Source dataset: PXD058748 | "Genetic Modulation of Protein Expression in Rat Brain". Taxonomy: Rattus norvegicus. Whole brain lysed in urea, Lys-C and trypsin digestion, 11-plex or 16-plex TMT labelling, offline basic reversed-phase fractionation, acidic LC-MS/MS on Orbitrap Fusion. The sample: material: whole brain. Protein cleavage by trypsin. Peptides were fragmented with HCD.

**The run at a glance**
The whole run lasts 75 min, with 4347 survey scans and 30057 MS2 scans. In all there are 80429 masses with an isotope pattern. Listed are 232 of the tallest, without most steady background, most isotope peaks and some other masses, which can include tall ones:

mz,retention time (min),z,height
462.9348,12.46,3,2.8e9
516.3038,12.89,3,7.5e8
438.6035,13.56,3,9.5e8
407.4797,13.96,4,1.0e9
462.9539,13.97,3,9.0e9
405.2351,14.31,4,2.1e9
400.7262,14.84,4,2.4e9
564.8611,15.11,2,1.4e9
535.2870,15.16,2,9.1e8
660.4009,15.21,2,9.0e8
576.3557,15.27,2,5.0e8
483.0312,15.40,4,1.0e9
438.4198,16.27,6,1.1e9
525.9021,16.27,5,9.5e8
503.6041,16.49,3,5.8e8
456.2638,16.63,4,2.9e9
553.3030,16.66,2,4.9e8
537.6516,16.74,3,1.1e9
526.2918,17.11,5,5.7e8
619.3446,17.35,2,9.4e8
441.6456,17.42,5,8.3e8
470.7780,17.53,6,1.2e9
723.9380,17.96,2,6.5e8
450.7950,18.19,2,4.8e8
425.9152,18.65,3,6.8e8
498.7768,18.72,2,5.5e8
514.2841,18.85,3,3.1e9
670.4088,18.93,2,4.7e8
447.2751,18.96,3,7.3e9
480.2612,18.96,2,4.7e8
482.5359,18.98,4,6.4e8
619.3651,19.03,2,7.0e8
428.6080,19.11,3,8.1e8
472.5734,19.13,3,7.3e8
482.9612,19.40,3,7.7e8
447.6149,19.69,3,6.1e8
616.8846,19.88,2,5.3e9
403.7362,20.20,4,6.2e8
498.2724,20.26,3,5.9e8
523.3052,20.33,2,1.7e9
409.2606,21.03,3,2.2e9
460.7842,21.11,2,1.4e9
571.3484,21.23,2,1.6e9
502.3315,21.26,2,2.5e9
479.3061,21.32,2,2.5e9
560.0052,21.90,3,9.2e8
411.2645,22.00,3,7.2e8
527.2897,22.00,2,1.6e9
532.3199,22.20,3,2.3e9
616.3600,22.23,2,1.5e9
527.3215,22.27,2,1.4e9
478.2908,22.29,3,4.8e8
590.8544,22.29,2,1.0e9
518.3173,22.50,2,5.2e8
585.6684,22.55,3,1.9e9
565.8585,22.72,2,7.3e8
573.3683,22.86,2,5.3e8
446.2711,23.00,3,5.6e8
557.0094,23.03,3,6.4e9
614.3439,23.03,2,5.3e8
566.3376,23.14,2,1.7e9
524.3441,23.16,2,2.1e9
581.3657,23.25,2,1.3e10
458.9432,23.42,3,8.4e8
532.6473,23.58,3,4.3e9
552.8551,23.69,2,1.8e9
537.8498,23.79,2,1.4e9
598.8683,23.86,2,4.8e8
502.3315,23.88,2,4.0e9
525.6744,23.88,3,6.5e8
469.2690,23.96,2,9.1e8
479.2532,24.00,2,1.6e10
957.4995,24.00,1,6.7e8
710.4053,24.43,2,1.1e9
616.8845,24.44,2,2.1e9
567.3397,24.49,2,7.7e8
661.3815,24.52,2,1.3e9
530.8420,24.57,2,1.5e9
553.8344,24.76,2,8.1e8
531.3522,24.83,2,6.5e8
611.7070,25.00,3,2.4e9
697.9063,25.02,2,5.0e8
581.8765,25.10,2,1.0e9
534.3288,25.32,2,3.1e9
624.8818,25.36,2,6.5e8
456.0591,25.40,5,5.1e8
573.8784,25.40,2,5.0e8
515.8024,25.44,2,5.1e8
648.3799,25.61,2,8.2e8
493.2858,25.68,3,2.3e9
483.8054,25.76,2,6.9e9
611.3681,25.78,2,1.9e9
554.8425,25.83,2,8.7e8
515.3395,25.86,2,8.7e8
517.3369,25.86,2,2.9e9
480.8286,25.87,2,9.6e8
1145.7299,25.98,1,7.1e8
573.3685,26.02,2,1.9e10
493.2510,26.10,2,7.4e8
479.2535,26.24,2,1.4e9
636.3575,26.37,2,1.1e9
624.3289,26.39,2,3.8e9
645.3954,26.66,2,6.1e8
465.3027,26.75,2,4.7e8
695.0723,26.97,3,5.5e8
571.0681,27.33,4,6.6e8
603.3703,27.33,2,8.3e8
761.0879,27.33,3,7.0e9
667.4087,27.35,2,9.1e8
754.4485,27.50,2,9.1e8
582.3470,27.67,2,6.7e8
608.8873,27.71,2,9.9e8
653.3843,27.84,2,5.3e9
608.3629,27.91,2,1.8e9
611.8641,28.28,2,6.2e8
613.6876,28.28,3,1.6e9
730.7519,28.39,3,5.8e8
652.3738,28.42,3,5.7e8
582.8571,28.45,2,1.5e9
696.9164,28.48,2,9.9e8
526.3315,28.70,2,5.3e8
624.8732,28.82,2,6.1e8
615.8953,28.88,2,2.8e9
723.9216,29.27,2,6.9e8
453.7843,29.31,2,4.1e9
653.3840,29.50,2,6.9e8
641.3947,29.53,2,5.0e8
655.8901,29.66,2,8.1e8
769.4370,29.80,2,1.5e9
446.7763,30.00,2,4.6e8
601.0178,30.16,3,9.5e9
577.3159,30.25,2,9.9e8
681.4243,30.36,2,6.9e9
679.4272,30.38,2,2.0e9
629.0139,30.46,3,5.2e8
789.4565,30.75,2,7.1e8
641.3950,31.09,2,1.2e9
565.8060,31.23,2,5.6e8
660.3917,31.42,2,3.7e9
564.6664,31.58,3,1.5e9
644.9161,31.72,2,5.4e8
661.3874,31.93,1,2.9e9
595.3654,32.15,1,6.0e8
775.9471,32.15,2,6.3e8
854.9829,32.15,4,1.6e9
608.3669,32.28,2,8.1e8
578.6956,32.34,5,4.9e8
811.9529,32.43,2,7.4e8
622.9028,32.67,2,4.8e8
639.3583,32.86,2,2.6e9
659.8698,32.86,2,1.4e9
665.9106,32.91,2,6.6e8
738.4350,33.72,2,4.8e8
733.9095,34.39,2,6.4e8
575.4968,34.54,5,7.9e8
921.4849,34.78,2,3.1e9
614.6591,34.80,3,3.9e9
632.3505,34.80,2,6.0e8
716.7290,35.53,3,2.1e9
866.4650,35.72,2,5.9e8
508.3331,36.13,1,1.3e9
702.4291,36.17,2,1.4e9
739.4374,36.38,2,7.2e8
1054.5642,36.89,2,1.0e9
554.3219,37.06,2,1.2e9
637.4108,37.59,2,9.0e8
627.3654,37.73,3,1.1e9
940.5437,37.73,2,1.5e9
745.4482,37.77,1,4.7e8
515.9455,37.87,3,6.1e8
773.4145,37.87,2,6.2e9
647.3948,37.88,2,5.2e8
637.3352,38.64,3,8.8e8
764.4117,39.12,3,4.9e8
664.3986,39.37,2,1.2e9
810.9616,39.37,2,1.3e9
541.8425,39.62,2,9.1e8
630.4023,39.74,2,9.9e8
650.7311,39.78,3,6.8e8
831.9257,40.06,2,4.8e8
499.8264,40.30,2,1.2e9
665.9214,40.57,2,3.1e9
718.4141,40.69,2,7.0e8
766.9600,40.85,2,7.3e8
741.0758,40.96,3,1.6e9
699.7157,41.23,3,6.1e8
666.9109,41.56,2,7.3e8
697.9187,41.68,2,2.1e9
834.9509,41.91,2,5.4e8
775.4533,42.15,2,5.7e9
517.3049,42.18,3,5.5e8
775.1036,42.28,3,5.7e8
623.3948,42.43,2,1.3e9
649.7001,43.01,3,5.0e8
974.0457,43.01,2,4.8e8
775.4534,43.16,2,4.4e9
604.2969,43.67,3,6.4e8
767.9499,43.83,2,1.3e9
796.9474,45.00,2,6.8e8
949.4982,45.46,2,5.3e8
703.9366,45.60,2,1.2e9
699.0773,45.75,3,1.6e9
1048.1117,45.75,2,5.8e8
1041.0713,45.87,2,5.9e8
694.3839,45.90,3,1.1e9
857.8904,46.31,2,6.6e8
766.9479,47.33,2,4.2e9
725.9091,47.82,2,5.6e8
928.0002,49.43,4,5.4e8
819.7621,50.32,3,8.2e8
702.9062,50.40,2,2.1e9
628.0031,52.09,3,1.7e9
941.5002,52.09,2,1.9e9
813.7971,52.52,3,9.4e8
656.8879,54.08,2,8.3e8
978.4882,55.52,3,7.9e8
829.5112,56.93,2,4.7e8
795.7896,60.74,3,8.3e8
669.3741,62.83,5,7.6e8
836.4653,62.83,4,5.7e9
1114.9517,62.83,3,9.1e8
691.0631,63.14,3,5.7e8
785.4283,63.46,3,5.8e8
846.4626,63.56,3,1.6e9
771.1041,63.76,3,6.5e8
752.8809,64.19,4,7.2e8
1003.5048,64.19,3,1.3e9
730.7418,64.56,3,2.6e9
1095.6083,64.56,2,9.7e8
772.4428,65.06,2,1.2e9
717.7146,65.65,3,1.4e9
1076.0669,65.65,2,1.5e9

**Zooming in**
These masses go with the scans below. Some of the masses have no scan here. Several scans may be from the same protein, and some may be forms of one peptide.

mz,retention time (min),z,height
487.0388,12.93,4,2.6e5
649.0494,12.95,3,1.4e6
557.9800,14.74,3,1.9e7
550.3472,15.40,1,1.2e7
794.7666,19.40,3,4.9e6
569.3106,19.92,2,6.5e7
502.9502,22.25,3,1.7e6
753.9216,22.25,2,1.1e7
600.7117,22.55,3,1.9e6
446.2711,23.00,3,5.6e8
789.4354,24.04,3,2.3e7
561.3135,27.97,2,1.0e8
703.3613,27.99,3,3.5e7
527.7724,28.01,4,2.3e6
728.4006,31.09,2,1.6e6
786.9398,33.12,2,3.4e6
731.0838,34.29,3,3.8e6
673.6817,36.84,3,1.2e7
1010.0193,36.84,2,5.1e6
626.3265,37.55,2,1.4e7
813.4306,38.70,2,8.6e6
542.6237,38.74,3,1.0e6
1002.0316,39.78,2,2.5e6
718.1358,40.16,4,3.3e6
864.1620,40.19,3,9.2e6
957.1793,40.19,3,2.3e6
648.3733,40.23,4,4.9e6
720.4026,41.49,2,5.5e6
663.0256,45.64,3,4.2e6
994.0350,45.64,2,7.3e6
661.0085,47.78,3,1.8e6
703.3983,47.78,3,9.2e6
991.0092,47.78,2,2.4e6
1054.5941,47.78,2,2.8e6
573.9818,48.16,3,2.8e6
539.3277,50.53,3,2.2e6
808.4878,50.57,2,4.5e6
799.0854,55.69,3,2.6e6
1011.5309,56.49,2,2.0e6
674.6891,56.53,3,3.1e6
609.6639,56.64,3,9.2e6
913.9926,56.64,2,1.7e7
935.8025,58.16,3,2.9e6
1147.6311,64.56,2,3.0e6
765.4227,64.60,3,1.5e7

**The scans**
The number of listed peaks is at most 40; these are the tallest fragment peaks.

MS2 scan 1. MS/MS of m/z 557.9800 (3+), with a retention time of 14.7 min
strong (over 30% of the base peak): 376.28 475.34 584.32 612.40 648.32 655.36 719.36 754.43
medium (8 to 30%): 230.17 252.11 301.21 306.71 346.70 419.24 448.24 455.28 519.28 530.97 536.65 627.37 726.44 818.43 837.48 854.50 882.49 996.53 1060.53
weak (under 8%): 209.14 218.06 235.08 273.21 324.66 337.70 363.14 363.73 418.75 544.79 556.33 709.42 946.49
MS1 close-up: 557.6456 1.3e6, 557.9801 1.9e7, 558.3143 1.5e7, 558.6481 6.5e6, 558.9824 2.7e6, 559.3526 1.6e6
Assignments: 230.17 is cleaved tag, 252.11 is int. NH, 273.21 is a1, 301.21 is b1, 306.71 is y3++, 363.73 is y4++, 376.28 is y1, 419.24 is y5-NH3++, 448.24 is b2, 455.28 is b3-CH4SO, 475.34 is y2, 519.28 is b3, 536.65 is precursor-CH4SO+++, 584.32 is b4-CH4SO, 612.40 is y3, 648.32 is b4, 655.36 is b5-CH4SO, 709.42 is y4-NH3, 719.36 is b5, 726.44 is y4, 754.43 is b6-CH4SO, 818.43 is b6, 837.48 is y5-NH3, 854.50 is y5, 882.49 is b7-CH4SO, 946.49 is b7, 996.53 is b8-CH4SO, 1060.53 is b8
Likeliest peptide: [TMT6plex]-AM[Oxidation]AEAVQNHVK[TMT6plex], probability 99%
Protein: Thioredoxin reductase 2, mitochondrial (Txnrd2, Q9Z0J5)

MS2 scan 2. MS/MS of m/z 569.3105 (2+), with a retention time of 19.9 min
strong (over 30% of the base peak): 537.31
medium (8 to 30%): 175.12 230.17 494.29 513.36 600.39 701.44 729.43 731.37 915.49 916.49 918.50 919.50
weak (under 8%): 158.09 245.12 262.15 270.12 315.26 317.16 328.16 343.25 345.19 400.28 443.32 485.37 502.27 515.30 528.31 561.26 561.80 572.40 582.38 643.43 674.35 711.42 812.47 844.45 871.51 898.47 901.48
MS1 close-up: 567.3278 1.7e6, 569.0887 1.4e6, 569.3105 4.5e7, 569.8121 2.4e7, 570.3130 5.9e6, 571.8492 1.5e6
Assignments: 158.09 is y1-NH3, 175.12 is y1, 230.17 is cleaved tag, 245.12 is y2-NH3, 262.15 is y2, 315.26 is a1, 343.25 is b1, 345.19 is y3-CH4SO, 400.28 is b2, 485.37 is a3, 513.36 is b3, 537.31 is precursor-CH4SO++, 561.26 is y5-CH4SO, 572.40 is a4, 582.38 is b4-H2O, 600.39 is b4, 674.35 is y6-CH4SO, 701.44 is a5, 711.42 is b5-H2O, 729.43 is b5, 731.37 is y7-CH4SO, 812.47 is b6-CH4SO
Likeliest peptide: [TMT6plex]-LGLSEM[Oxidation]SR, probability 99%
Protein: Calretinin (Calb2, P47728)

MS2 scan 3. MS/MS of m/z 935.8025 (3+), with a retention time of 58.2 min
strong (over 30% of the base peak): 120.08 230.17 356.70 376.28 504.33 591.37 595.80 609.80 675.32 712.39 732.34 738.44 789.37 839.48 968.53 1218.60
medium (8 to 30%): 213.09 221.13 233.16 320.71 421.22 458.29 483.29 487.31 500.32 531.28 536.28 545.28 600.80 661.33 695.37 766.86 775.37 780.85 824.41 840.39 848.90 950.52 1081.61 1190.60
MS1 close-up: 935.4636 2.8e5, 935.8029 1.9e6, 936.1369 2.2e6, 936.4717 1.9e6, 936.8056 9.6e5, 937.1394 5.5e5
Assignments: 120.08 is F immonium, 213.09 is int. PD, 230.17 is cleaved tag, 356.70 is b4++, 376.28 is y1, 421.22 is b5++, 483.29 is b2-NH3, 487.31 is y2-NH3, 500.32 is b2, 504.33 is y2, 536.28 is b7-H2O++, 545.28 is b7++, 591.37 is y3, 600.80 is b8-H2O++, 609.80 is b8++, 675.32 is b9++, 695.37 is b4-NH3, 712.39 is b4, 732.34 is b10++, 738.44 is y4, 780.85 is b11-NH3++, 789.37 is b11++, 824.41 is b5-NH3, 839.48 is y5, 950.52 is y6-H2O, 968.53 is y6, 1081.61 is y7, 1190.60 is a8, 1218.60 is b8
Likeliest peptide: [TMT6plex]-NRPDEFTEMNNFIETFSQK[TMT6plex], probability 99%
Protein: Sorting nexin 7 (Snx7, F7EXP7)

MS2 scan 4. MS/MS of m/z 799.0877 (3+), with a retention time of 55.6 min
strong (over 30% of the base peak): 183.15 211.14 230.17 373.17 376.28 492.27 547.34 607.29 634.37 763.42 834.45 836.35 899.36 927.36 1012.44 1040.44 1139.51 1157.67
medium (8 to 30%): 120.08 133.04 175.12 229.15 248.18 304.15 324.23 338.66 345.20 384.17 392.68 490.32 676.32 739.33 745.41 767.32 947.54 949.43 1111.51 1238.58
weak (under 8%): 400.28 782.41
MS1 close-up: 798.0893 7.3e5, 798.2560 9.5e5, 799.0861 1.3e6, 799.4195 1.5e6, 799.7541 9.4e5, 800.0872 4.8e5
Assignments: 120.08 is F immonium, 133.04 is C(cam) immonium, 183.15 is int. PL-CO, 211.14 is int. PL, 230.17 is cleaved tag, 324.23 is int. PLI, 345.20 is b1, 376.28 is y1, 490.32 is y2, 492.27 is b2, 547.34 is y3, 607.29 is b3, 634.37 is y4, 739.33 is a4, 745.41 is y5-H2O, 763.42 is y5, 767.32 is b4, 834.45 is y6, 899.36 is a5, 927.36 is b5, 947.54 is y7, 1012.44 is a6, 1040.44 is b6, 1111.51 is a7, 1139.51 is b7, 1157.67 is y9, 1238.58 is b8
Likeliest peptide: [TMT6plex]-DFDC[Carbamidomethyl]C[Carbamidomethyl]LVVPLIAESGNK[TMT6plex], probability 99%
Protein: Glutamate receptor-interacting protein 1 (Grip1, P97879)

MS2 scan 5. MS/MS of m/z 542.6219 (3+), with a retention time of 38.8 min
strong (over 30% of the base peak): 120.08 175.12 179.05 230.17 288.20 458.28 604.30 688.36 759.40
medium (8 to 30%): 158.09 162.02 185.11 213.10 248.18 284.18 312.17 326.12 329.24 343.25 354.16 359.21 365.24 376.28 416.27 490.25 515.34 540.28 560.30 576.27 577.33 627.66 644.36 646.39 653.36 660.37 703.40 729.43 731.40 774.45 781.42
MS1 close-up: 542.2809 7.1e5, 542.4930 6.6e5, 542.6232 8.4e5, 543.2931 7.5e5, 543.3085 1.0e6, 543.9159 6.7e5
Assignments: 158.09 is y1-NH3, 175.12 is y1, 230.17 is cleaved tag, 359.21 is b1, 490.25 is b2, 540.28 is y4, 604.30 is b3, 653.36 is y5, 781.42 is y6
Likeliest peptide: [TMT6plex]-EMNIQQLTTYR, probability 99%
Protein: Calretinin (Calb2, P47728)

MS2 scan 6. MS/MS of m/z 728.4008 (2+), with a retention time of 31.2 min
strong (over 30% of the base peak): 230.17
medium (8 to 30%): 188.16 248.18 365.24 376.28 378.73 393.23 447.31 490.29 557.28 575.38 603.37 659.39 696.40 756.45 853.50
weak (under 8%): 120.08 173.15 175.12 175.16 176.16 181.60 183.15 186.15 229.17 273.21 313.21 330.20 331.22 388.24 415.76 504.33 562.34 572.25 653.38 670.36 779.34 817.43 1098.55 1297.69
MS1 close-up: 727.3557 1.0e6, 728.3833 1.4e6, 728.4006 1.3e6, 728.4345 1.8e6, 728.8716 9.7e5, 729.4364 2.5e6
Assignments: 120.08 is F immonium, 230.17 is cleaved tag, 376.28 is y1, 504.33 is y2, 557.28 is b3-CH4SO, 575.38 is y3, 670.36 is b4-CH4SO, 696.40 is precursor-CH4SO++, 817.43 is b5-CH4SO
Likeliest peptide: [TMT6plex]-M[Oxidation]EDIFAQK[TMT6plex], probability 90%
Protein: 1-phosphatidylinositol 3-phosphate 5-kinase (Pikfyve, A0A8I5YBG1)

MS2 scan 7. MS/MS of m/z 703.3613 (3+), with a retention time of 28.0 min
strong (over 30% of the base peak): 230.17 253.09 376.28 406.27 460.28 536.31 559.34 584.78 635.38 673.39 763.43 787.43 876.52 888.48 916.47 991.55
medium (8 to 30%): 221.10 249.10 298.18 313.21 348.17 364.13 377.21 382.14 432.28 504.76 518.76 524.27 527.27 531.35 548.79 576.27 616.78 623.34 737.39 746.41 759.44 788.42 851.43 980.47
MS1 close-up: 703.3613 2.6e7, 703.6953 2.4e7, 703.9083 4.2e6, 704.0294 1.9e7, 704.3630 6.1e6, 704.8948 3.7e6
Assignments: 230.17 is cleaved tag, 364.13 is int. EHD-H2O, 376.28 is y1, 377.21 is b1, 382.14 is int. EHD, 460.28 is b2-CH4SO, 524.27 is b2, 536.31 is y2, 559.34 is b3-CH4SO, 616.78 is b8++, 623.34 is b3, 635.38 is y3, 673.39 is b4-CH4SO, 737.39 is b4, 746.41 is y4-NH3, 763.43 is y4, 787.43 is b5-CH4SO, 851.43 is b5, 876.52 is y5, 916.47 is b6-CH4SO, 980.47 is b6, 991.55 is y6
Likeliest peptide: [TMT6plex]-M[Oxidation]FVNNEHDLQVC[Carbamidomethyl]K[TMT6plex], probability 99%
Protein: AP2-associated protein kinase 1 (Aak1, P0C1X8)

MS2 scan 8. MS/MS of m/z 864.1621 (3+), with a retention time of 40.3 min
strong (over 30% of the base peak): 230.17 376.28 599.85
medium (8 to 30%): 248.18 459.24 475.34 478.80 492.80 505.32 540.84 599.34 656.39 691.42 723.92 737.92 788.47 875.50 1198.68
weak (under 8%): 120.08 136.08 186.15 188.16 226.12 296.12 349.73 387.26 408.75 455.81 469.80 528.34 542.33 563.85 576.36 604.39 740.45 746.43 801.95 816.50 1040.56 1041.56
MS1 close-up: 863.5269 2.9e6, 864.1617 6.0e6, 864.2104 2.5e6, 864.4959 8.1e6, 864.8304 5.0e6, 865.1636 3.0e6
Assignments: 136.08 is Y immonium, 230.17 is cleaved tag, 376.28 is y1, 408.75 is b4++, 459.24 is b3, 475.34 is y2, 492.80 is b6++, 542.33 is b7++, 599.85 is b8++, 604.39 is y3, 656.39 is b9++, 691.42 is y4, 737.92 is b10++, 788.47 is y5, 801.95 is b11++, 816.50 is b4, 875.50 is y6, 1198.68 is b8
Likeliest peptide: [TMT6plex]-GGDK[TMT6plex]PAVDLYQLSPSEVK[TMT6plex], probability 99%
Protein: Phosphorylase b kinase regulatory subunit (Phkb, Q5RKH5)

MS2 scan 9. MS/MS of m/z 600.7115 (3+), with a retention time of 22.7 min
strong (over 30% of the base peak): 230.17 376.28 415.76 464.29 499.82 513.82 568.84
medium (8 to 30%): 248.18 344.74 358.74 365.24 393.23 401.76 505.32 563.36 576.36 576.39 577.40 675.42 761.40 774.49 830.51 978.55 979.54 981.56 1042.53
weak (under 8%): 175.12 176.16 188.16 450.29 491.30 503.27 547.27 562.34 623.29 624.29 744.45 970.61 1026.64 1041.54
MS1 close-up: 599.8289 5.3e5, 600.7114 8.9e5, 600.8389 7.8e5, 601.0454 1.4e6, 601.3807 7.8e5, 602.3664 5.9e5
Assignments: 230.17 is cleaved tag, 358.74 is b2++, 376.28 is y1, 415.76 is b3++, 464.29 is b4++, 505.32 is y2, 513.82 is b5++, 563.36 is b6++, 576.36 is y3, 675.42 is y4, 774.49 is y5, 830.51 is b3, 970.61 is y7, 1026.64 is b5
Likeliest peptide: [TMT6plex]-K[TMT6plex]ENPVVVAEK[TMT6plex], probability 99%
Protein: AN1-type zinc finger protein 5 (Zfand5, B5DF11)

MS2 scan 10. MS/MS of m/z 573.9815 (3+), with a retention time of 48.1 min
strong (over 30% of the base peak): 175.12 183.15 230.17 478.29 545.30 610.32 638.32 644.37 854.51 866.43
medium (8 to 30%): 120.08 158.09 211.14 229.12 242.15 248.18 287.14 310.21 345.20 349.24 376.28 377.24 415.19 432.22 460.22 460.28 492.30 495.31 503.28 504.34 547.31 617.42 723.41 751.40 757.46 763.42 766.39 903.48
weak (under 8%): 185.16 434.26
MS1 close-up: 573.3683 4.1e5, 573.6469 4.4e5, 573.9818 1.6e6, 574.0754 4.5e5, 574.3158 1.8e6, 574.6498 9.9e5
Assignments: 120.08 is F immonium, 158.09 is y1-NH3, 175.12 is y1, 183.15 is int. PI-CO, 211.14 is int. PI, 229.12 is int. ID, 230.17 is cleaved tag, 242.15 is int. LQ, 287.14 is y2-NH3, 310.21 is int. PIV, 349.24 is a1, 377.24 is b1, 415.19 is y3-NH3, 432.22 is y3, 460.28 is b2-H2O, 478.29 is b2, 545.30 is y4, 610.32 is a3, 638.32 is b3, 644.37 is y5, 723.41 is a4, 751.40 is b4, 757.46 is y6, 854.51 is y7, 866.43 is b5
Likeliest peptide: [TMT6plex]-FTC[Carbamidomethyl]IDPIVLQER, probability 99%
Protein: 1-phosphatidylinositol 3-phosphate 5-kinase (Pikfyve, A0A8I5YBG1)

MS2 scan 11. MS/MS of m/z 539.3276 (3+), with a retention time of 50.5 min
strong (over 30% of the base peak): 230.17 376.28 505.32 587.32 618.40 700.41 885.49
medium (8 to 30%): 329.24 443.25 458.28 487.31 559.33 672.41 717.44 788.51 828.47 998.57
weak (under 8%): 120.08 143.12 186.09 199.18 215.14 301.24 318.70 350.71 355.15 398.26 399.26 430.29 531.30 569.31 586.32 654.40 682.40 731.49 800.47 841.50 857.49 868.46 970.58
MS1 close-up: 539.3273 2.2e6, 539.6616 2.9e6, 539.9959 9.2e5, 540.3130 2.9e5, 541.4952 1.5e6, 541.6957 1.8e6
Assignments: 186.09 is int. QG, 230.17 is cleaved tag, 301.24 is a1, 329.24 is b1, 376.28 is y1, 430.29 is a2, 458.28 is b2, 487.31 is y2-H2O, 505.32 is y2, 559.33 is a3, 569.31 is b3-H2O, 587.32 is b3, 618.40 is y3, 672.41 is a4, 682.40 is b4-H2O, 700.41 is b4, 731.49 is y4, 788.51 is y5, 800.47 is a5, 828.47 is b5, 857.49 is a6, 868.46 is b6-NH3, 885.49 is b6, 970.58 is a7, 998.57 is b7
Likeliest peptide: [TMT6plex]-VEELQGLLEK[TMT6plex], probability 99%
Protein: Liprin-alpha-4 (Ppfia4, Q91Z80)

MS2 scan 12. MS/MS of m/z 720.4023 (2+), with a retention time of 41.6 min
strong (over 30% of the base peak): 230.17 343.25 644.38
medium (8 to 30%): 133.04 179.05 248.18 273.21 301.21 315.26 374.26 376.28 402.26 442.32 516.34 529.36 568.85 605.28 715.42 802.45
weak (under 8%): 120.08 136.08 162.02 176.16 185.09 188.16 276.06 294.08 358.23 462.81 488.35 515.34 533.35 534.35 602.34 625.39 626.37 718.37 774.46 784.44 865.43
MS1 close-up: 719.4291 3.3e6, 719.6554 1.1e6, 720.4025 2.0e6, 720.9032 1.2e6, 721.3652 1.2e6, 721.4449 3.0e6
Assignments: 120.08 is F immonium, 230.17 is cleaved tag, 376.28 is y1, 605.28 is b3, 718.37 is b4, 865.43 is b5
Likeliest peptide: [TMT6plex]-MEDIFAQK[TMT6plex], probability 90%
Protein: 1-phosphatidylinositol 3-phosphate 5-kinase (Pikfyve, A0A8I5YBG1)

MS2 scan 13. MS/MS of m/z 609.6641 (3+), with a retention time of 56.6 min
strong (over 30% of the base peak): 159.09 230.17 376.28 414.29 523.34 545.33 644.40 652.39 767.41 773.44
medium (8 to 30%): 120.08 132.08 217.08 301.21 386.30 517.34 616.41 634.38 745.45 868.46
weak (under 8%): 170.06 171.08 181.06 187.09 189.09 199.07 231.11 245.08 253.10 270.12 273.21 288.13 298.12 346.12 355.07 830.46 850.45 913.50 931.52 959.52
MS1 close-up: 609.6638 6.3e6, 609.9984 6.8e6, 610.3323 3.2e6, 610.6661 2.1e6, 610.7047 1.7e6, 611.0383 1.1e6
Assignments: 120.08 is F immonium, 159.09 is W immonium, 189.09 is int. TD-CO, 199.07 is int. TD-H2O, 217.08 is int. TD, 230.17 is cleaved tag, 245.08 is int. DE, 270.12 is int. WT-H2O, 273.21 is a1, 288.13 is int. WT, 301.21 is b1, 346.12 is int. TDE, 376.28 is y1, 386.30 is a2, 414.29 is b2, 517.34 is a3, 523.34 is y2, 545.33 is b3, 616.41 is a4, 634.38 is y3-H2O, 644.40 is b4, 652.39 is y3, 745.45 is a5, 767.41 is y4, 773.44 is b5, 850.45 is y5-H2O, 868.46 is y5, 959.52 is b6
Likeliest peptide: [TMT6plex]-ALMVEWTDEFK[TMT6plex], probability 99%
Protein: RCG55706 (Stam, A0A0G2K9W6)

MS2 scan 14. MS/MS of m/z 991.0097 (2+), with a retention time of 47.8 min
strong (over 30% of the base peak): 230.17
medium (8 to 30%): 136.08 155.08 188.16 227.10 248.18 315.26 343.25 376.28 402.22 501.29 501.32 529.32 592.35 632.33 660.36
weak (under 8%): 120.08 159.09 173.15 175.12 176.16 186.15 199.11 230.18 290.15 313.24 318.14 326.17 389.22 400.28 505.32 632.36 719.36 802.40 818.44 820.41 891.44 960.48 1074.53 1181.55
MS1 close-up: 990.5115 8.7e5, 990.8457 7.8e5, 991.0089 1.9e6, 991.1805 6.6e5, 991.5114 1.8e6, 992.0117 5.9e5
Assignments: 159.09 is W immonium, 230.17 is cleaved tag, 315.26 is a1, 343.25 is b1, 376.28 is y1, 400.28 is b2, 501.32 is a3, 505.32 is y2, 529.32 is b3, 592.35 is y3, 632.36 is a4, 660.36 is b4, 960.48 is b6, 1074.53 is b7
Likeliest peptide: [TMT6plex]-LGEMWNNLSDSEK[TMT6plex], probability 99%
Protein: High mobility group box 3 like 1 (Hmgb3, A0A0G2JVF5)

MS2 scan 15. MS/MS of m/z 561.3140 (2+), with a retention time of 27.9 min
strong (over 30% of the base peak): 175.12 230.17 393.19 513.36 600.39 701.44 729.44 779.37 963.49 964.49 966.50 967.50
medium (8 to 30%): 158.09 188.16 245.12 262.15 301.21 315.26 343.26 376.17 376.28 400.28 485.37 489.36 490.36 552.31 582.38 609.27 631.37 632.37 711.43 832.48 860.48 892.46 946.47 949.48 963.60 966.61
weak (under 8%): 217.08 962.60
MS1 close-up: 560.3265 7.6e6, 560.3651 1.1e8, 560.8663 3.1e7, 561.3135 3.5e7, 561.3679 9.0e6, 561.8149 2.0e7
Relative to scan 2, the neutral mass is about 15.99 Da lighter. Recurring here: that scan's b1, b2, b3, b4, b5, y1 and y2.
Assignments: 158.09 is y1-NH3, 175.12 is y1, 217.08 is int. SE, 230.17 is cleaved tag, 245.12 is y2-NH3, 262.15 is y2, 315.26 is a1, 343.26 is b1, 376.17 is y3-NH3, 393.19 is y3, 400.28 is b2, 485.37 is a3, 513.36 is b3, 552.31 is precursor-H2O++, 582.38 is b4-H2O, 600.39 is b4, 609.27 is y5, 701.44 is a5, 711.43 is b5-H2O, 729.44 is b5, 779.37 is y7, 832.48 is a6, 860.48 is b6
Likeliest peptide: [TMT6plex]-LGLSEMSR, probability 99%
Protein: Calretinin (Calb2, P47728)

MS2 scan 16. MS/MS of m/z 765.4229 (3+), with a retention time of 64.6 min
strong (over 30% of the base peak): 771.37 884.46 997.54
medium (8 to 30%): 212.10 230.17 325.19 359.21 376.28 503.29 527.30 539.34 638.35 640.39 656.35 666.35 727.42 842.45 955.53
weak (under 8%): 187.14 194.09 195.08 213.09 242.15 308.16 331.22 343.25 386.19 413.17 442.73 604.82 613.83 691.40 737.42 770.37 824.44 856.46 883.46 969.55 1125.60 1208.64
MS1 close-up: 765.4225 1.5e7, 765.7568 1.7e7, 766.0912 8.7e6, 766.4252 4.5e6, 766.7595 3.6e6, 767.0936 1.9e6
Assignments: 230.17 is cleaved tag, 242.15 is int. LQ, 331.22 is a1, 359.21 is b1, 376.28 is y1, 413.17 is int. PAED, 527.30 is b3, 539.34 is y2, 640.39 is y3, 656.35 is b4, 727.42 is y4, 771.37 is b5, 824.44 is y5-H2O, 842.45 is y5, 856.46 is a6, 884.46 is b6, 955.53 is y6, 969.55 is a7, 997.54 is b7, 1125.60 is b8, 1208.64 is b9-H2O
Likeliest peptide: [TMT6plex]-EPAEDILQTLLDSTYK[TMT6plex], probability 99%
Protein: Lanosterol 14-alpha demethylase (Cyp51a1, Q64654)

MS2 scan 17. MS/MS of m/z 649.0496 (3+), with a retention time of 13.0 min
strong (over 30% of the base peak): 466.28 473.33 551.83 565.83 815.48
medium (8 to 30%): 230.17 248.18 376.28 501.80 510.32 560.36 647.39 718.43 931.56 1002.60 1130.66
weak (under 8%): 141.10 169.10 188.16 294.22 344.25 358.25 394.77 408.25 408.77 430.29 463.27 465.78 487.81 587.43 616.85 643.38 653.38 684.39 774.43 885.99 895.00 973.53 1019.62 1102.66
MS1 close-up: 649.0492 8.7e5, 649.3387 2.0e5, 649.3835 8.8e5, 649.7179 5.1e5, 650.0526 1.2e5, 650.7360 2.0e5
Assignments: 141.10 is int. PA-CO, 169.10 is int. PA, 230.17 is cleaved tag, 294.22 is b1++, 358.25 is b2++, 376.28 is y1, 408.25 is y6++, 408.77 is b3++, 463.27 is y7-H2O++, 466.28 is b4++, 473.33 is y2, 501.80 is b5++, 560.36 is y3, 565.83 is b6++, 587.43 is b1, 643.38 is precursor-NH3+++, 647.39 is y4, 684.39 is b9-H2O++, 718.43 is y5, 815.48 is y6, 931.56 is b4, 1002.60 is b5, 1102.66 is a6, 1130.66 is b6
Likeliest peptide: [TMT6plex]-K[TMT6plex]QTDAQPASSPK[TMT6plex], probability 99%
Protein: Glutamate receptor-interacting protein 1 (Grip1, P97879)

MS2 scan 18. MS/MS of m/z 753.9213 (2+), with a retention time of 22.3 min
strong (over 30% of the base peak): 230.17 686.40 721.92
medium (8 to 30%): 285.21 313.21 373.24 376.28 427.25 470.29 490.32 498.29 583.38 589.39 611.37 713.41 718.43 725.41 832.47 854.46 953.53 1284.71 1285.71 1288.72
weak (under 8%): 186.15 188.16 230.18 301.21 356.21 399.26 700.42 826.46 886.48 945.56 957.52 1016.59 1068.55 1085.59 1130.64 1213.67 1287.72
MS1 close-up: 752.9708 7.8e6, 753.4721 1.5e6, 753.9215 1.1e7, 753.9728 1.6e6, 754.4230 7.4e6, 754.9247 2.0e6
Assignments: 230.17 is cleaved tag, 376.28 is y1, 427.25 is b2-CH4SO, 490.32 is y2, 498.29 is b3-CH4SO, 589.39 is y3, 611.37 is b4-CH4SO, 700.42 is y4-H2O, 718.43 is y4, 721.92 is precursor-CH4SO++, 725.41 is b5-CH4SO, 832.47 is y5, 854.46 is b6-CH4SO, 945.56 is y6, 953.53 is b7-CH4SO, 1016.59 is y7, 1130.64 is y8
Likeliest peptide: [TMT6plex]-M[Oxidation]NALNEVNK[TMT6plex], probability 99%
Protein: ubiquitinyl hydrolase 1 (Usp9x, A0A0G2K2C7)

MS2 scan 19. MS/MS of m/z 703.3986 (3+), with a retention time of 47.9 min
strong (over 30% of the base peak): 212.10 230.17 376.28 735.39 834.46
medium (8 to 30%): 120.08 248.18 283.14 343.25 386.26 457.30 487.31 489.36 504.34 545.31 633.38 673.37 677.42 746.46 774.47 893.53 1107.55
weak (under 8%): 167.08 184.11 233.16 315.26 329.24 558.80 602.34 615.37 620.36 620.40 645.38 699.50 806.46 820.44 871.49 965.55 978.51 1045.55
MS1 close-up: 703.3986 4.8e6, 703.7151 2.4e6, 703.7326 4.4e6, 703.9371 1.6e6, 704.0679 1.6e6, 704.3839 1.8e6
Assignments: 120.08 is F immonium, 184.11 is int. PN-CO, 212.10 is int. PN, 230.17 is cleaved tag, 283.14 is int. PNA, 376.28 is y1, 386.26 is b2, 457.30 is b3, 487.31 is y2-NH3, 504.34 is y2, 615.37 is y3-H2O, 620.36 is b4, 633.38 is y3, 735.39 is b5, 746.46 is y4, 806.46 is a6, 834.46 is b6, 893.53 is y5, 1045.55 is b8
Likeliest peptide: [TMT6plex]-GVAYDVPNAVFLEQK[TMT6plex], probability 99%
Protein: Lanosterol 14-alpha demethylase (Cyp51a1, Q64654)

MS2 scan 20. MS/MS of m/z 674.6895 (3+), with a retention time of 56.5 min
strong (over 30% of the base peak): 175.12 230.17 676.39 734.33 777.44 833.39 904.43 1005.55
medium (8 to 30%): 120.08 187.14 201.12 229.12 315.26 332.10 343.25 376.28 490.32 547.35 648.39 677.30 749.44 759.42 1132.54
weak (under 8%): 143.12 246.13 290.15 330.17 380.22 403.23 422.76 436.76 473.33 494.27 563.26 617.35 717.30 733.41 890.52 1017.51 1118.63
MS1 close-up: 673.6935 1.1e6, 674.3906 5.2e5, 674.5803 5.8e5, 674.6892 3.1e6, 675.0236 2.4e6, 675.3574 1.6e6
Assignments: 120.08 is F immonium, 175.12 is y1, 201.12 is int. ID-CO, 229.12 is int. ID, 230.17 is cleaved tag, 290.15 is y2, 315.26 is a1, 330.17 is int. TID, 332.10 is int. GNC[Carbamidomethyl], 343.25 is b1, 403.23 is y3, 490.32 is b2, 547.35 is b3, 563.26 is y4, 648.39 is a4, 676.39 is b4, 677.30 is y5, 717.30 is y6-NH3, 734.33 is y6, 749.44 is a5, 759.42 is b5-H2O, 777.44 is b5, 833.39 is y7, 890.52 is b6, 904.43 is y8, 1005.55 is b7, 1017.51 is y9, 1118.63 is b8, 1132.54 is y10
Likeliest peptide: [TMT6plex]-IFGETIDIAVGNC[Carbamidomethyl]LDR, probability 99%
Protein: tRNA N6-adenosine threonylcarbamoyltransferase (Osgep, Q9WVS2)

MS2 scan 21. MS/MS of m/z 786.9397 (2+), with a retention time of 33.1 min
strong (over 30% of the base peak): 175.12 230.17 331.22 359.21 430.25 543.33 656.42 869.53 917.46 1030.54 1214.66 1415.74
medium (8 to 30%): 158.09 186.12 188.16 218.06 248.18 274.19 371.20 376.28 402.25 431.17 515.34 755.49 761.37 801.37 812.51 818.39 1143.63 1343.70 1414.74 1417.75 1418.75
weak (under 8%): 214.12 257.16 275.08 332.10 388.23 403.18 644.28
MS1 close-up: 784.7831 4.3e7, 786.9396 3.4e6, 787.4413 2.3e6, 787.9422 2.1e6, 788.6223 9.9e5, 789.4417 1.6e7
Assignments: 158.09 is y1-NH3, 175.12 is y1, 186.12 is int. NV-CO, 214.12 is int. NV, 218.06 is int. GC[Carbamidomethyl], 230.17 is cleaved tag, 257.16 is y2-NH3, 274.19 is y2, 275.08 is int. C[Carbamidomethyl]N, 331.22 is a1, 332.10 is int. GC[Carbamidomethyl]N, 359.21 is b1, 371.20 is y3-NH3, 388.23 is y3, 402.25 is a2, 430.25 is b2, 431.17 is int. VGC[Carbamidomethyl]N, 515.34 is a3, 543.33 is b3, 656.42 is b4, 755.49 is b5, 761.37 is y7, 801.37 is y8-NH3, 812.51 is b6, 818.39 is y8, 869.53 is b7, 917.46 is y9, 1030.54 is y10, 1143.63 is y11, 1214.66 is y12
Likeliest peptide: [TMT6plex]-EALIVGGVGC[Carbamidomethyl]NVR, probability 99%
Protein: tRNA N6-adenosine threonylcarbamoyltransferase (Osgep, Q9WVS2)

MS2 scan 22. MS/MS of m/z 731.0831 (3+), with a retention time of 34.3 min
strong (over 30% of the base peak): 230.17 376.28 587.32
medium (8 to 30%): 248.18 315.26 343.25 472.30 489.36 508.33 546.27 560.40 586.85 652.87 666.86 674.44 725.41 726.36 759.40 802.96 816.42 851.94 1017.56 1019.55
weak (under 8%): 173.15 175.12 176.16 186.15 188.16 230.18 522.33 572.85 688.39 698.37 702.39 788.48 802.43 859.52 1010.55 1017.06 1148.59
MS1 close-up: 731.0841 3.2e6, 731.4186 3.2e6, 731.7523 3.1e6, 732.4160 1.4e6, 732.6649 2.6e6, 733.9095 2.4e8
Assignments: 230.17 is cleaved tag, 315.26 is a1, 343.25 is b1, 376.28 is y1, 472.30 is b2, 489.36 is y2, 522.33 is b5++, 560.40 is y3, 586.85 is b6++, 587.32 is b3, 666.86 is b7++, 674.44 is y4, 702.39 is b8++, 725.41 is precursor-NH3+++, 759.40 is b9++, 788.48 is y5, 802.96 is y10++, 816.42 is b10++, 851.94 is b11++, 859.52 is y6, 1019.55 is y7, 1148.59 is y8
Likeliest peptide: [TMT6plex]-LEDK[TMT6plex]VEC[Carbamidomethyl]ANNALK[TMT6plex], probability 99%
Protein: Sorting nexin 7 (Snx7, F7EXP7)

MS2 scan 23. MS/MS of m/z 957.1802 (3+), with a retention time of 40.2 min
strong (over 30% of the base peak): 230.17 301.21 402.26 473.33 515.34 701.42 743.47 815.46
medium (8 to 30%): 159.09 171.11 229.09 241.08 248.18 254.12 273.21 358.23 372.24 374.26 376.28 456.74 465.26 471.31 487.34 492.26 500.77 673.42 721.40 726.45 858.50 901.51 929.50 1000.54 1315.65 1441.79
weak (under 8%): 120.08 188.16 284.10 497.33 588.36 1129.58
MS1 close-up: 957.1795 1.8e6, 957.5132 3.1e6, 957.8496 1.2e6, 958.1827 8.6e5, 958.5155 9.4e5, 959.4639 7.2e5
Assignments: 159.09 is W immonium, 171.11 is int. GL, 229.09 is int. NN, 230.17 is cleaved tag, 273.21 is a1, 301.21 is b1, 372.24 is y4++, 374.26 is a2, 376.28 is y1, 402.26 is b2, 473.33 is y2, 487.34 is a3, 497.33 is b3-H2O, 515.34 is b3, 673.42 is a4, 701.42 is b4, 721.40 is y11++, 726.45 is y4-NH3, 743.47 is y4, 815.46 is b5, 858.50 is y5, 901.51 is a6, 929.50 is b6, 1000.54 is b7, 1129.58 is b8, 1315.65 is b10, 1441.79 is y11
Likeliest peptide: [TMT6plex]-ATLWNNAEEGLPTNSALDNRPK[TMT6plex], probability 99%
Protein: 1-phosphatidylinositol 3-phosphate 5-kinase (Pikfyve, A0A8I5YBG1)

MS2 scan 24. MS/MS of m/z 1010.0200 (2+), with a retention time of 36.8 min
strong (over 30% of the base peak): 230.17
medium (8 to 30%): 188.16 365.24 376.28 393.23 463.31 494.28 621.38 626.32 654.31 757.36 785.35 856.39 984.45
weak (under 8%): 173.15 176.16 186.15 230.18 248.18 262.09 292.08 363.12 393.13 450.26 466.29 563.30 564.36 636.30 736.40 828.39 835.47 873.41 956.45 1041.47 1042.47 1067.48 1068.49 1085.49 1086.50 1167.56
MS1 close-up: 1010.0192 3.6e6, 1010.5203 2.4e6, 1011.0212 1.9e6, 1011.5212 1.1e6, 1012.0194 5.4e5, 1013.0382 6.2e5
Assignments: 230.17 is cleaved tag, 262.09 is int. TC[Carbamidomethyl], 292.08 is int. C[Carbamidomethyl]M, 363.12 is int. C[Carbamidomethyl]MA, 365.24 is a1, 376.28 is y1, 393.13 is int. TC[Carbamidomethyl]M, 393.23 is b1, 463.31 is y2, 466.29 is a2, 494.28 is b2, 564.36 is y3, 621.38 is y4, 626.32 is a3, 636.30 is b3-H2O, 654.31 is b3, 736.40 is y5, 757.36 is a4, 785.35 is b4, 828.39 is a5, 835.47 is y6, 856.39 is b5, 956.45 is a6, 984.45 is b6, 1067.48 is b7-H2O, 1068.49 is b7-H2O iso1, 1085.49 is b7, 1086.50 is b7 iso1
Likeliest peptide: [TMT6plex]-YTC[Carbamidomethyl]MAQTVVDGTSK[TMT6plex], probability 99%
Protein: Contactin-2 (Cntn2, P22063)

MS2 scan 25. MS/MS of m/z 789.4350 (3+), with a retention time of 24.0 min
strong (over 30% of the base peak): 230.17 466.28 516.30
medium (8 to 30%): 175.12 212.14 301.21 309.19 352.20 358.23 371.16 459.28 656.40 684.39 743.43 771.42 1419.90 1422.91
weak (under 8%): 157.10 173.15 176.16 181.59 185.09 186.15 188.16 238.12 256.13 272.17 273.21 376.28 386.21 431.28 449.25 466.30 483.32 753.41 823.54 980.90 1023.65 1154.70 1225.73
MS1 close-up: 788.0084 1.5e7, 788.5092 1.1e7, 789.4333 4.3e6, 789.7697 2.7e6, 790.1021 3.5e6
Assignments: 157.10 is int. SP-CO, 175.12 is y1, 185.09 is int. SP, 230.17 is cleaved tag, 238.12 is int. TGP-H2O, 256.13 is int. TGP, 272.17 is y2, 273.21 is a1, 301.21 is b1, 352.20 is y3-NH3, 358.23 is b2, 371.16 is int. PSAD, 431.28 is a3, 449.25 is y4-NH3, 459.28 is b3, 466.28 is y4, 516.30 is b4, 656.40 is a6, 684.39 is b6, 743.43 is a7, 753.41 is b7-H2O, 771.42 is b7, 823.54 is y5, 1023.65 is y7, 1154.70 is y8, 1225.73 is y9
Likeliest peptide: [TMT6plex]-AGTGPASPSADAMTVK[TMT6plex]PPPR, probability 99%
Protein: Contactin-2 (Cntn2, P22063)

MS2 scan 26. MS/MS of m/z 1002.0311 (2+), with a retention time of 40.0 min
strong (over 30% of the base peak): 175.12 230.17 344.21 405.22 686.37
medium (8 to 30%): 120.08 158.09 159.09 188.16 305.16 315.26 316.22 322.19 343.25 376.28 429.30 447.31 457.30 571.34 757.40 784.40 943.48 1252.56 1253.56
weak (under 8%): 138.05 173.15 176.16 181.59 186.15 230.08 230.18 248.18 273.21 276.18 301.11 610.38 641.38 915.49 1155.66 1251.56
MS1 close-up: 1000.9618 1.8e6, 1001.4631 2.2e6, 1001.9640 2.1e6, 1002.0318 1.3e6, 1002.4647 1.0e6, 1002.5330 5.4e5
Assignments: 230.17 is cleaved tag, 315.26 is a1, 343.25 is b1, 376.28 is y1, 429.30 is y2-H2O, 447.31 is y2, 610.38 is y3, 784.40 is b5-CH4SO, 1155.66 is y8
Likeliest peptide: [TMT6plex]-LM[Oxidation]NEDPVYSVYAK[TMT6plex], probability 90%
Protein: RCG55706 (Stam, A0A0G2K9W6)
Probably co-isolated: [TMT6plex]-NINDAWVC[Carbamidomethyl]TNDM[Oxidation]FR, charge 2, m/z 1000.96; its peaks: 175.12 is y1, 322.19 is y2, 457.30 is b2, 571.34 is b3, 686.37 is b4, 757.40 is b5, 943.48 is b6

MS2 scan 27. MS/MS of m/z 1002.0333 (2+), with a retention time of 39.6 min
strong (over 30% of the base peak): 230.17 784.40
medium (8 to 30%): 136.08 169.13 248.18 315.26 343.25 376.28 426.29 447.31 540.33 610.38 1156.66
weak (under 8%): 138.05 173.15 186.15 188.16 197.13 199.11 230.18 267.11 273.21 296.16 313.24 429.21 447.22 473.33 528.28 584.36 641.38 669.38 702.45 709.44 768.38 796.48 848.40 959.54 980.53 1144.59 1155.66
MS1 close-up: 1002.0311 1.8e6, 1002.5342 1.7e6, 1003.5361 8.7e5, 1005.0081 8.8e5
Same precursor as scan 26 and at about the same time. The peaks in common include scan 26's b1, y1, y2, y3 and y8.
Assignments: 136.08 is Y immonium, 230.17 is cleaved tag, 315.26 is a1, 343.25 is b1, 376.28 is y1, 426.29 is b2-CH4SO, 447.22 is int. PVYS, 447.31 is y2, 540.33 is b3-CH4SO, 610.38 is y3, 669.38 is b4-CH4SO, 709.44 is y4, 784.40 is b5-CH4SO, 796.48 is y5, 848.40 is b5, 959.54 is y6, 980.53 is b7-CH4SO, 1155.66 is y8
Likeliest peptide: [TMT6plex]-LM[Oxidation]NEDPVYSVYAK[TMT6plex], probability 99%
Protein: RCG55706 (Stam, A0A0G2K9W6)

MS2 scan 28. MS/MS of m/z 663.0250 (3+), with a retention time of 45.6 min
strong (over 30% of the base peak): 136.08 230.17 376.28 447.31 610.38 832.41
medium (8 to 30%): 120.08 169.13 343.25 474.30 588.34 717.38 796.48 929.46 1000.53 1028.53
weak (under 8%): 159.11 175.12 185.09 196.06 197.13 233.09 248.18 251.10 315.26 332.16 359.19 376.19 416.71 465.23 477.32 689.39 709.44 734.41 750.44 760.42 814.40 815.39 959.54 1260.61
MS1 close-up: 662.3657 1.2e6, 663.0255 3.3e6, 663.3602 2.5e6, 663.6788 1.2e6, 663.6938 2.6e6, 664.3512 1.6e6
Compared with scan 26, the neutral mass is about 15.99 Da lighter. Recurring here: that scan's b1, y1, y2 and y3.
Assignments: 136.08 is Y immonium, 169.13 is int. PV-CO, 197.13 is int. PV, 230.17 is cleaved tag, 233.09 is int. YS-H2O, 251.10 is int. YS, 315.26 is a1, 343.25 is b1, 376.28 is y1, 447.31 is y2, 474.30 is b2, 588.34 is b3, 610.38 is y3, 689.39 is a4, 709.44 is y4, 717.38 is b4, 796.48 is y5, 814.40 is b5-H2O, 815.39 is b5-NH3, 832.41 is b5, 929.46 is b6, 959.54 is y6, 1000.53 is a7, 1028.53 is b7, 1260.61 is b9-H2O
Likeliest peptide: [TMT6plex]-LMNEDPVYSVYAK[TMT6plex], probability 99%
Protein: RCG55706 (Stam, A0A0G2K9W6)

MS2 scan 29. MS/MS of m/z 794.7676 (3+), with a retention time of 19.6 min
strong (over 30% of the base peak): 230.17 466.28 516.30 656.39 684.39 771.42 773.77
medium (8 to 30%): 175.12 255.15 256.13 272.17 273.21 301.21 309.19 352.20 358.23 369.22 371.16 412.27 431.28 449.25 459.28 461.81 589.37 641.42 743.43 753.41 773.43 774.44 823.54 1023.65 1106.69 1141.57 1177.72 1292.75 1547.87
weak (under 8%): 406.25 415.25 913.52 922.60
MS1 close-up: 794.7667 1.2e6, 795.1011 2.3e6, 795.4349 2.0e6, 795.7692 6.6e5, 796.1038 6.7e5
Relative to scan 25, the neutral mass is about 16.00 Da heavier. The peaks in common include that scan's b4, b6, b7, y1, y2, y4, y5 and y7.
Assignments: 175.12 is y1, 230.17 is cleaved tag, 255.15 is y2-NH3, 256.13 is int. TGP, 272.17 is y2, 273.21 is a1, 301.21 is b1, 352.20 is y3-NH3, 358.23 is b2, 369.22 is y3, 371.16 is int. PSAD, 412.27 is y5++, 431.28 is a3, 449.25 is y4-NH3, 459.28 is b3, 461.81 is y6++, 466.28 is y4, 516.30 is b4, 656.39 is a6, 684.39 is b6, 743.43 is a7, 753.41 is b7-H2O, 771.42 is b7, 773.43 is precursor-CH4SO+++, 773.77 is precursor-CH4SO+++ iso1, 823.54 is y5, 922.60 is y6, 1023.65 is y7, 1106.69 is y8-CH4SO, 1141.57 is b11, 1177.72 is y9-CH4SO, 1292.75 is y10-CH4SO, 1547.87 is y13-CH4SO
Likeliest peptide: [TMT6plex]-AGTGPASPSADAM[Oxidation]TVK[TMT6plex]PPPR, probability 99%
Protein: Contactin-2 (Cntn2, P22063)

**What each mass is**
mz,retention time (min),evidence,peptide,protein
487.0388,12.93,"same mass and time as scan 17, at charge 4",[TMT6plex]-K[TMT6plex]QTDAQPASSPK[TMT6plex],Grip1
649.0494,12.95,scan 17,[TMT6plex]-K[TMT6plex]QTDAQPASSPK[TMT6plex],Grip1
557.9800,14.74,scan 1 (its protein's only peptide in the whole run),[TMT6plex]-AM[Oxidation]AEAVQNHVK[TMT6plex],Txnrd2 (rests on one peptide)
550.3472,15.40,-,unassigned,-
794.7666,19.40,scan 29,[TMT6plex]-AGTGPASPSADAM[Oxidation]TVK[TMT6plex]PPPR,Cntn2
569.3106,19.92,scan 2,[TMT6plex]-LGLSEM[Oxidation]SR,Calb2
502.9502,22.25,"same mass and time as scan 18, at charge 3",[TMT6plex]-M[Oxidation]NALNEVNK[TMT6plex],Usp9x
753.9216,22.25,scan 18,[TMT6plex]-M[Oxidation]NALNEVNK[TMT6plex],Usp9x
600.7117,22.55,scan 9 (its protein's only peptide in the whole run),[TMT6plex]-K[TMT6plex]ENPVVVAEK[TMT6plex],Zfand5 (rests on one peptide)
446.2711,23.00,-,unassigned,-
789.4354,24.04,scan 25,[TMT6plex]-AGTGPASPSADAMTVK[TMT6plex]PPPR,Cntn2
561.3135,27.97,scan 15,[TMT6plex]-LGLSEMSR,Calb2
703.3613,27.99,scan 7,[TMT6plex]-M[Oxidation]FVNNEHDLQVC[Carbamidomethyl]K[TMT6plex],Aak1
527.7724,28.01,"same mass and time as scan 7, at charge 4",[TMT6plex]-M[Oxidation]FVNNEHDLQVC[Carbamidomethyl]K[TMT6plex],Aak1
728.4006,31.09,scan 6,[TMT6plex]-M[Oxidation]EDIFAQK[TMT6plex],Pikfyve
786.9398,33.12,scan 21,[TMT6plex]-EALIVGGVGC[Carbamidomethyl]NVR,Osgep
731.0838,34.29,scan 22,[TMT6plex]-LEDK[TMT6plex]VEC[Carbamidomethyl]ANNALK[TMT6plex],Snx7
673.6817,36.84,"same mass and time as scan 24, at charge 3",[TMT6plex]-YTC[Carbamidomethyl]MAQTVVDGTSK[TMT6plex],Cntn2
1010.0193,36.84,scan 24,[TMT6plex]-YTC[Carbamidomethyl]MAQTVVDGTSK[TMT6plex],Cntn2
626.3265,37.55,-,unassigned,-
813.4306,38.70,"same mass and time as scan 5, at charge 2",[TMT6plex]-EMNIQQLTTYR,Calb2
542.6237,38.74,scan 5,[TMT6plex]-EMNIQQLTTYR,Calb2
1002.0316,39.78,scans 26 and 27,[TMT6plex]-LM[Oxidation]NEDPVYSVYAK[TMT6plex],Stam
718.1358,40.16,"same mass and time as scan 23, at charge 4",[TMT6plex]-ATLWNNAEEGLPTNSALDNRPK[TMT6plex],Pikfyve
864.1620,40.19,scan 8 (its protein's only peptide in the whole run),[TMT6plex]-GGDK[TMT6plex]PAVDLYQLSPSEVK[TMT6plex],Phkb (rests on one peptide)
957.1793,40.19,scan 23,[TMT6plex]-ATLWNNAEEGLPTNSALDNRPK[TMT6plex],Pikfyve
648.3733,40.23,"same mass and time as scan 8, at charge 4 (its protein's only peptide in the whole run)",[TMT6plex]-GGDK[TMT6plex]PAVDLYQLSPSEVK[TMT6plex],Phkb (rests on one peptide)
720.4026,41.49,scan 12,[TMT6plex]-MEDIFAQK[TMT6plex],Pikfyve
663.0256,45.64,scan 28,[TMT6plex]-LMNEDPVYSVYAK[TMT6plex],Stam
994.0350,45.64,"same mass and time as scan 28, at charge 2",[TMT6plex]-LMNEDPVYSVYAK[TMT6plex],Stam
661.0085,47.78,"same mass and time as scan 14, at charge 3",[TMT6plex]-LGEMWNNLSDSEK[TMT6plex],Hmgb3
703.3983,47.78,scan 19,[TMT6plex]-GVAYDVPNAVFLEQK[TMT6plex],Cyp51a1
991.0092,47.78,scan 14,[TMT6plex]-LGEMWNNLSDSEK[TMT6plex],Hmgb3
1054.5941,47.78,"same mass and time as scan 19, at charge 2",[TMT6plex]-GVAYDVPNAVFLEQK[TMT6plex],Cyp51a1
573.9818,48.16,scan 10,[TMT6plex]-FTC[Carbamidomethyl]IDPIVLQER,Pikfyve
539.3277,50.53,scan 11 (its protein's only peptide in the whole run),[TMT6plex]-VEELQGLLEK[TMT6plex],Ppfia4 (rests on one peptide)
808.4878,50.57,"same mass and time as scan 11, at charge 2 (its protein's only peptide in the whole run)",[TMT6plex]-VEELQGLLEK[TMT6plex],Ppfia4 (rests on one peptide)
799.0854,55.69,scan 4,[TMT6plex]-DFDC[Carbamidomethyl]C[Carbamidomethyl]LVVPLIAESGNK[TMT6plex],Grip1
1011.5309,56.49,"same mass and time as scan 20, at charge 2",[TMT6plex]-IFGETIDIAVGNC[Carbamidomethyl]LDR,Osgep
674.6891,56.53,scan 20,[TMT6plex]-IFGETIDIAVGNC[Carbamidomethyl]LDR,Osgep
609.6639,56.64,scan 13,[TMT6plex]-ALMVEWTDEFK[TMT6plex],Stam
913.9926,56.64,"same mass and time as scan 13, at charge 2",[TMT6plex]-ALMVEWTDEFK[TMT6plex],Stam
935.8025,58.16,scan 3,[TMT6plex]-NRPDEFTEMNNFIETFSQK[TMT6plex],Snx7
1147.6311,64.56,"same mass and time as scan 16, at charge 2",[TMT6plex]-EPAEDILQTLLDSTYK[TMT6plex],Cyp51a1
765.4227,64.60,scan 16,[TMT6plex]-EPAEDILQTLLDSTYK[TMT6plex],Cyp51a1

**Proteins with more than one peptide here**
- Scans 2, 5 and 15: 2 peptides of Calretinin (Calb2, P47728). These scans cover residues 171-178 and 234-244 of its 271 residues.
- Scans 3 and 22: 2 peptides of Sorting nexin 7 (Snx7, F7EXP7). These scans cover residues 352-370 and 490-502 of its 558 residues.
- Scans 4 and 17: 2 peptides of Glutamate receptor-interacting protein 1 (Grip1, P97879). These scans cover residues 752-763 and 1045-1061 of its 1112 residues.
- Scans 6, 10, 12 and 23: 3 peptides of 1-phosphatidylinositol 3-phosphate 5-kinase (Pikfyve, A0A8I5YBG1). These scans cover residues 753-764, 1478-1485 and 1721-1742 of its 2129 residues.
- Scans 13, 26, 27 and 28: 2 peptides of RCG55706 (Stam, A0A0G2K9W6). These scans cover residues 110-120 and 376-388 of its 547 residues.
- Scans 16 and 19: 2 peptides of Lanosterol 14-alpha demethylase (Cyp51a1, Q64654). These scans cover residues 142-156 and 276-291 of its 503 residues.
- Scans 20 and 21: 2 peptides of tRNA N6-adenosine threonylcarbamoyltransferase (Osgep, Q9WVS2). These scans cover residues 148-163 and 256-268 of its 335 residues.
- Scans 24, 25 and 29: 2 peptides of Contactin-2 (Cntn2, P22063). These scans cover residues 587-600 and 896-915 of its 1040 residues.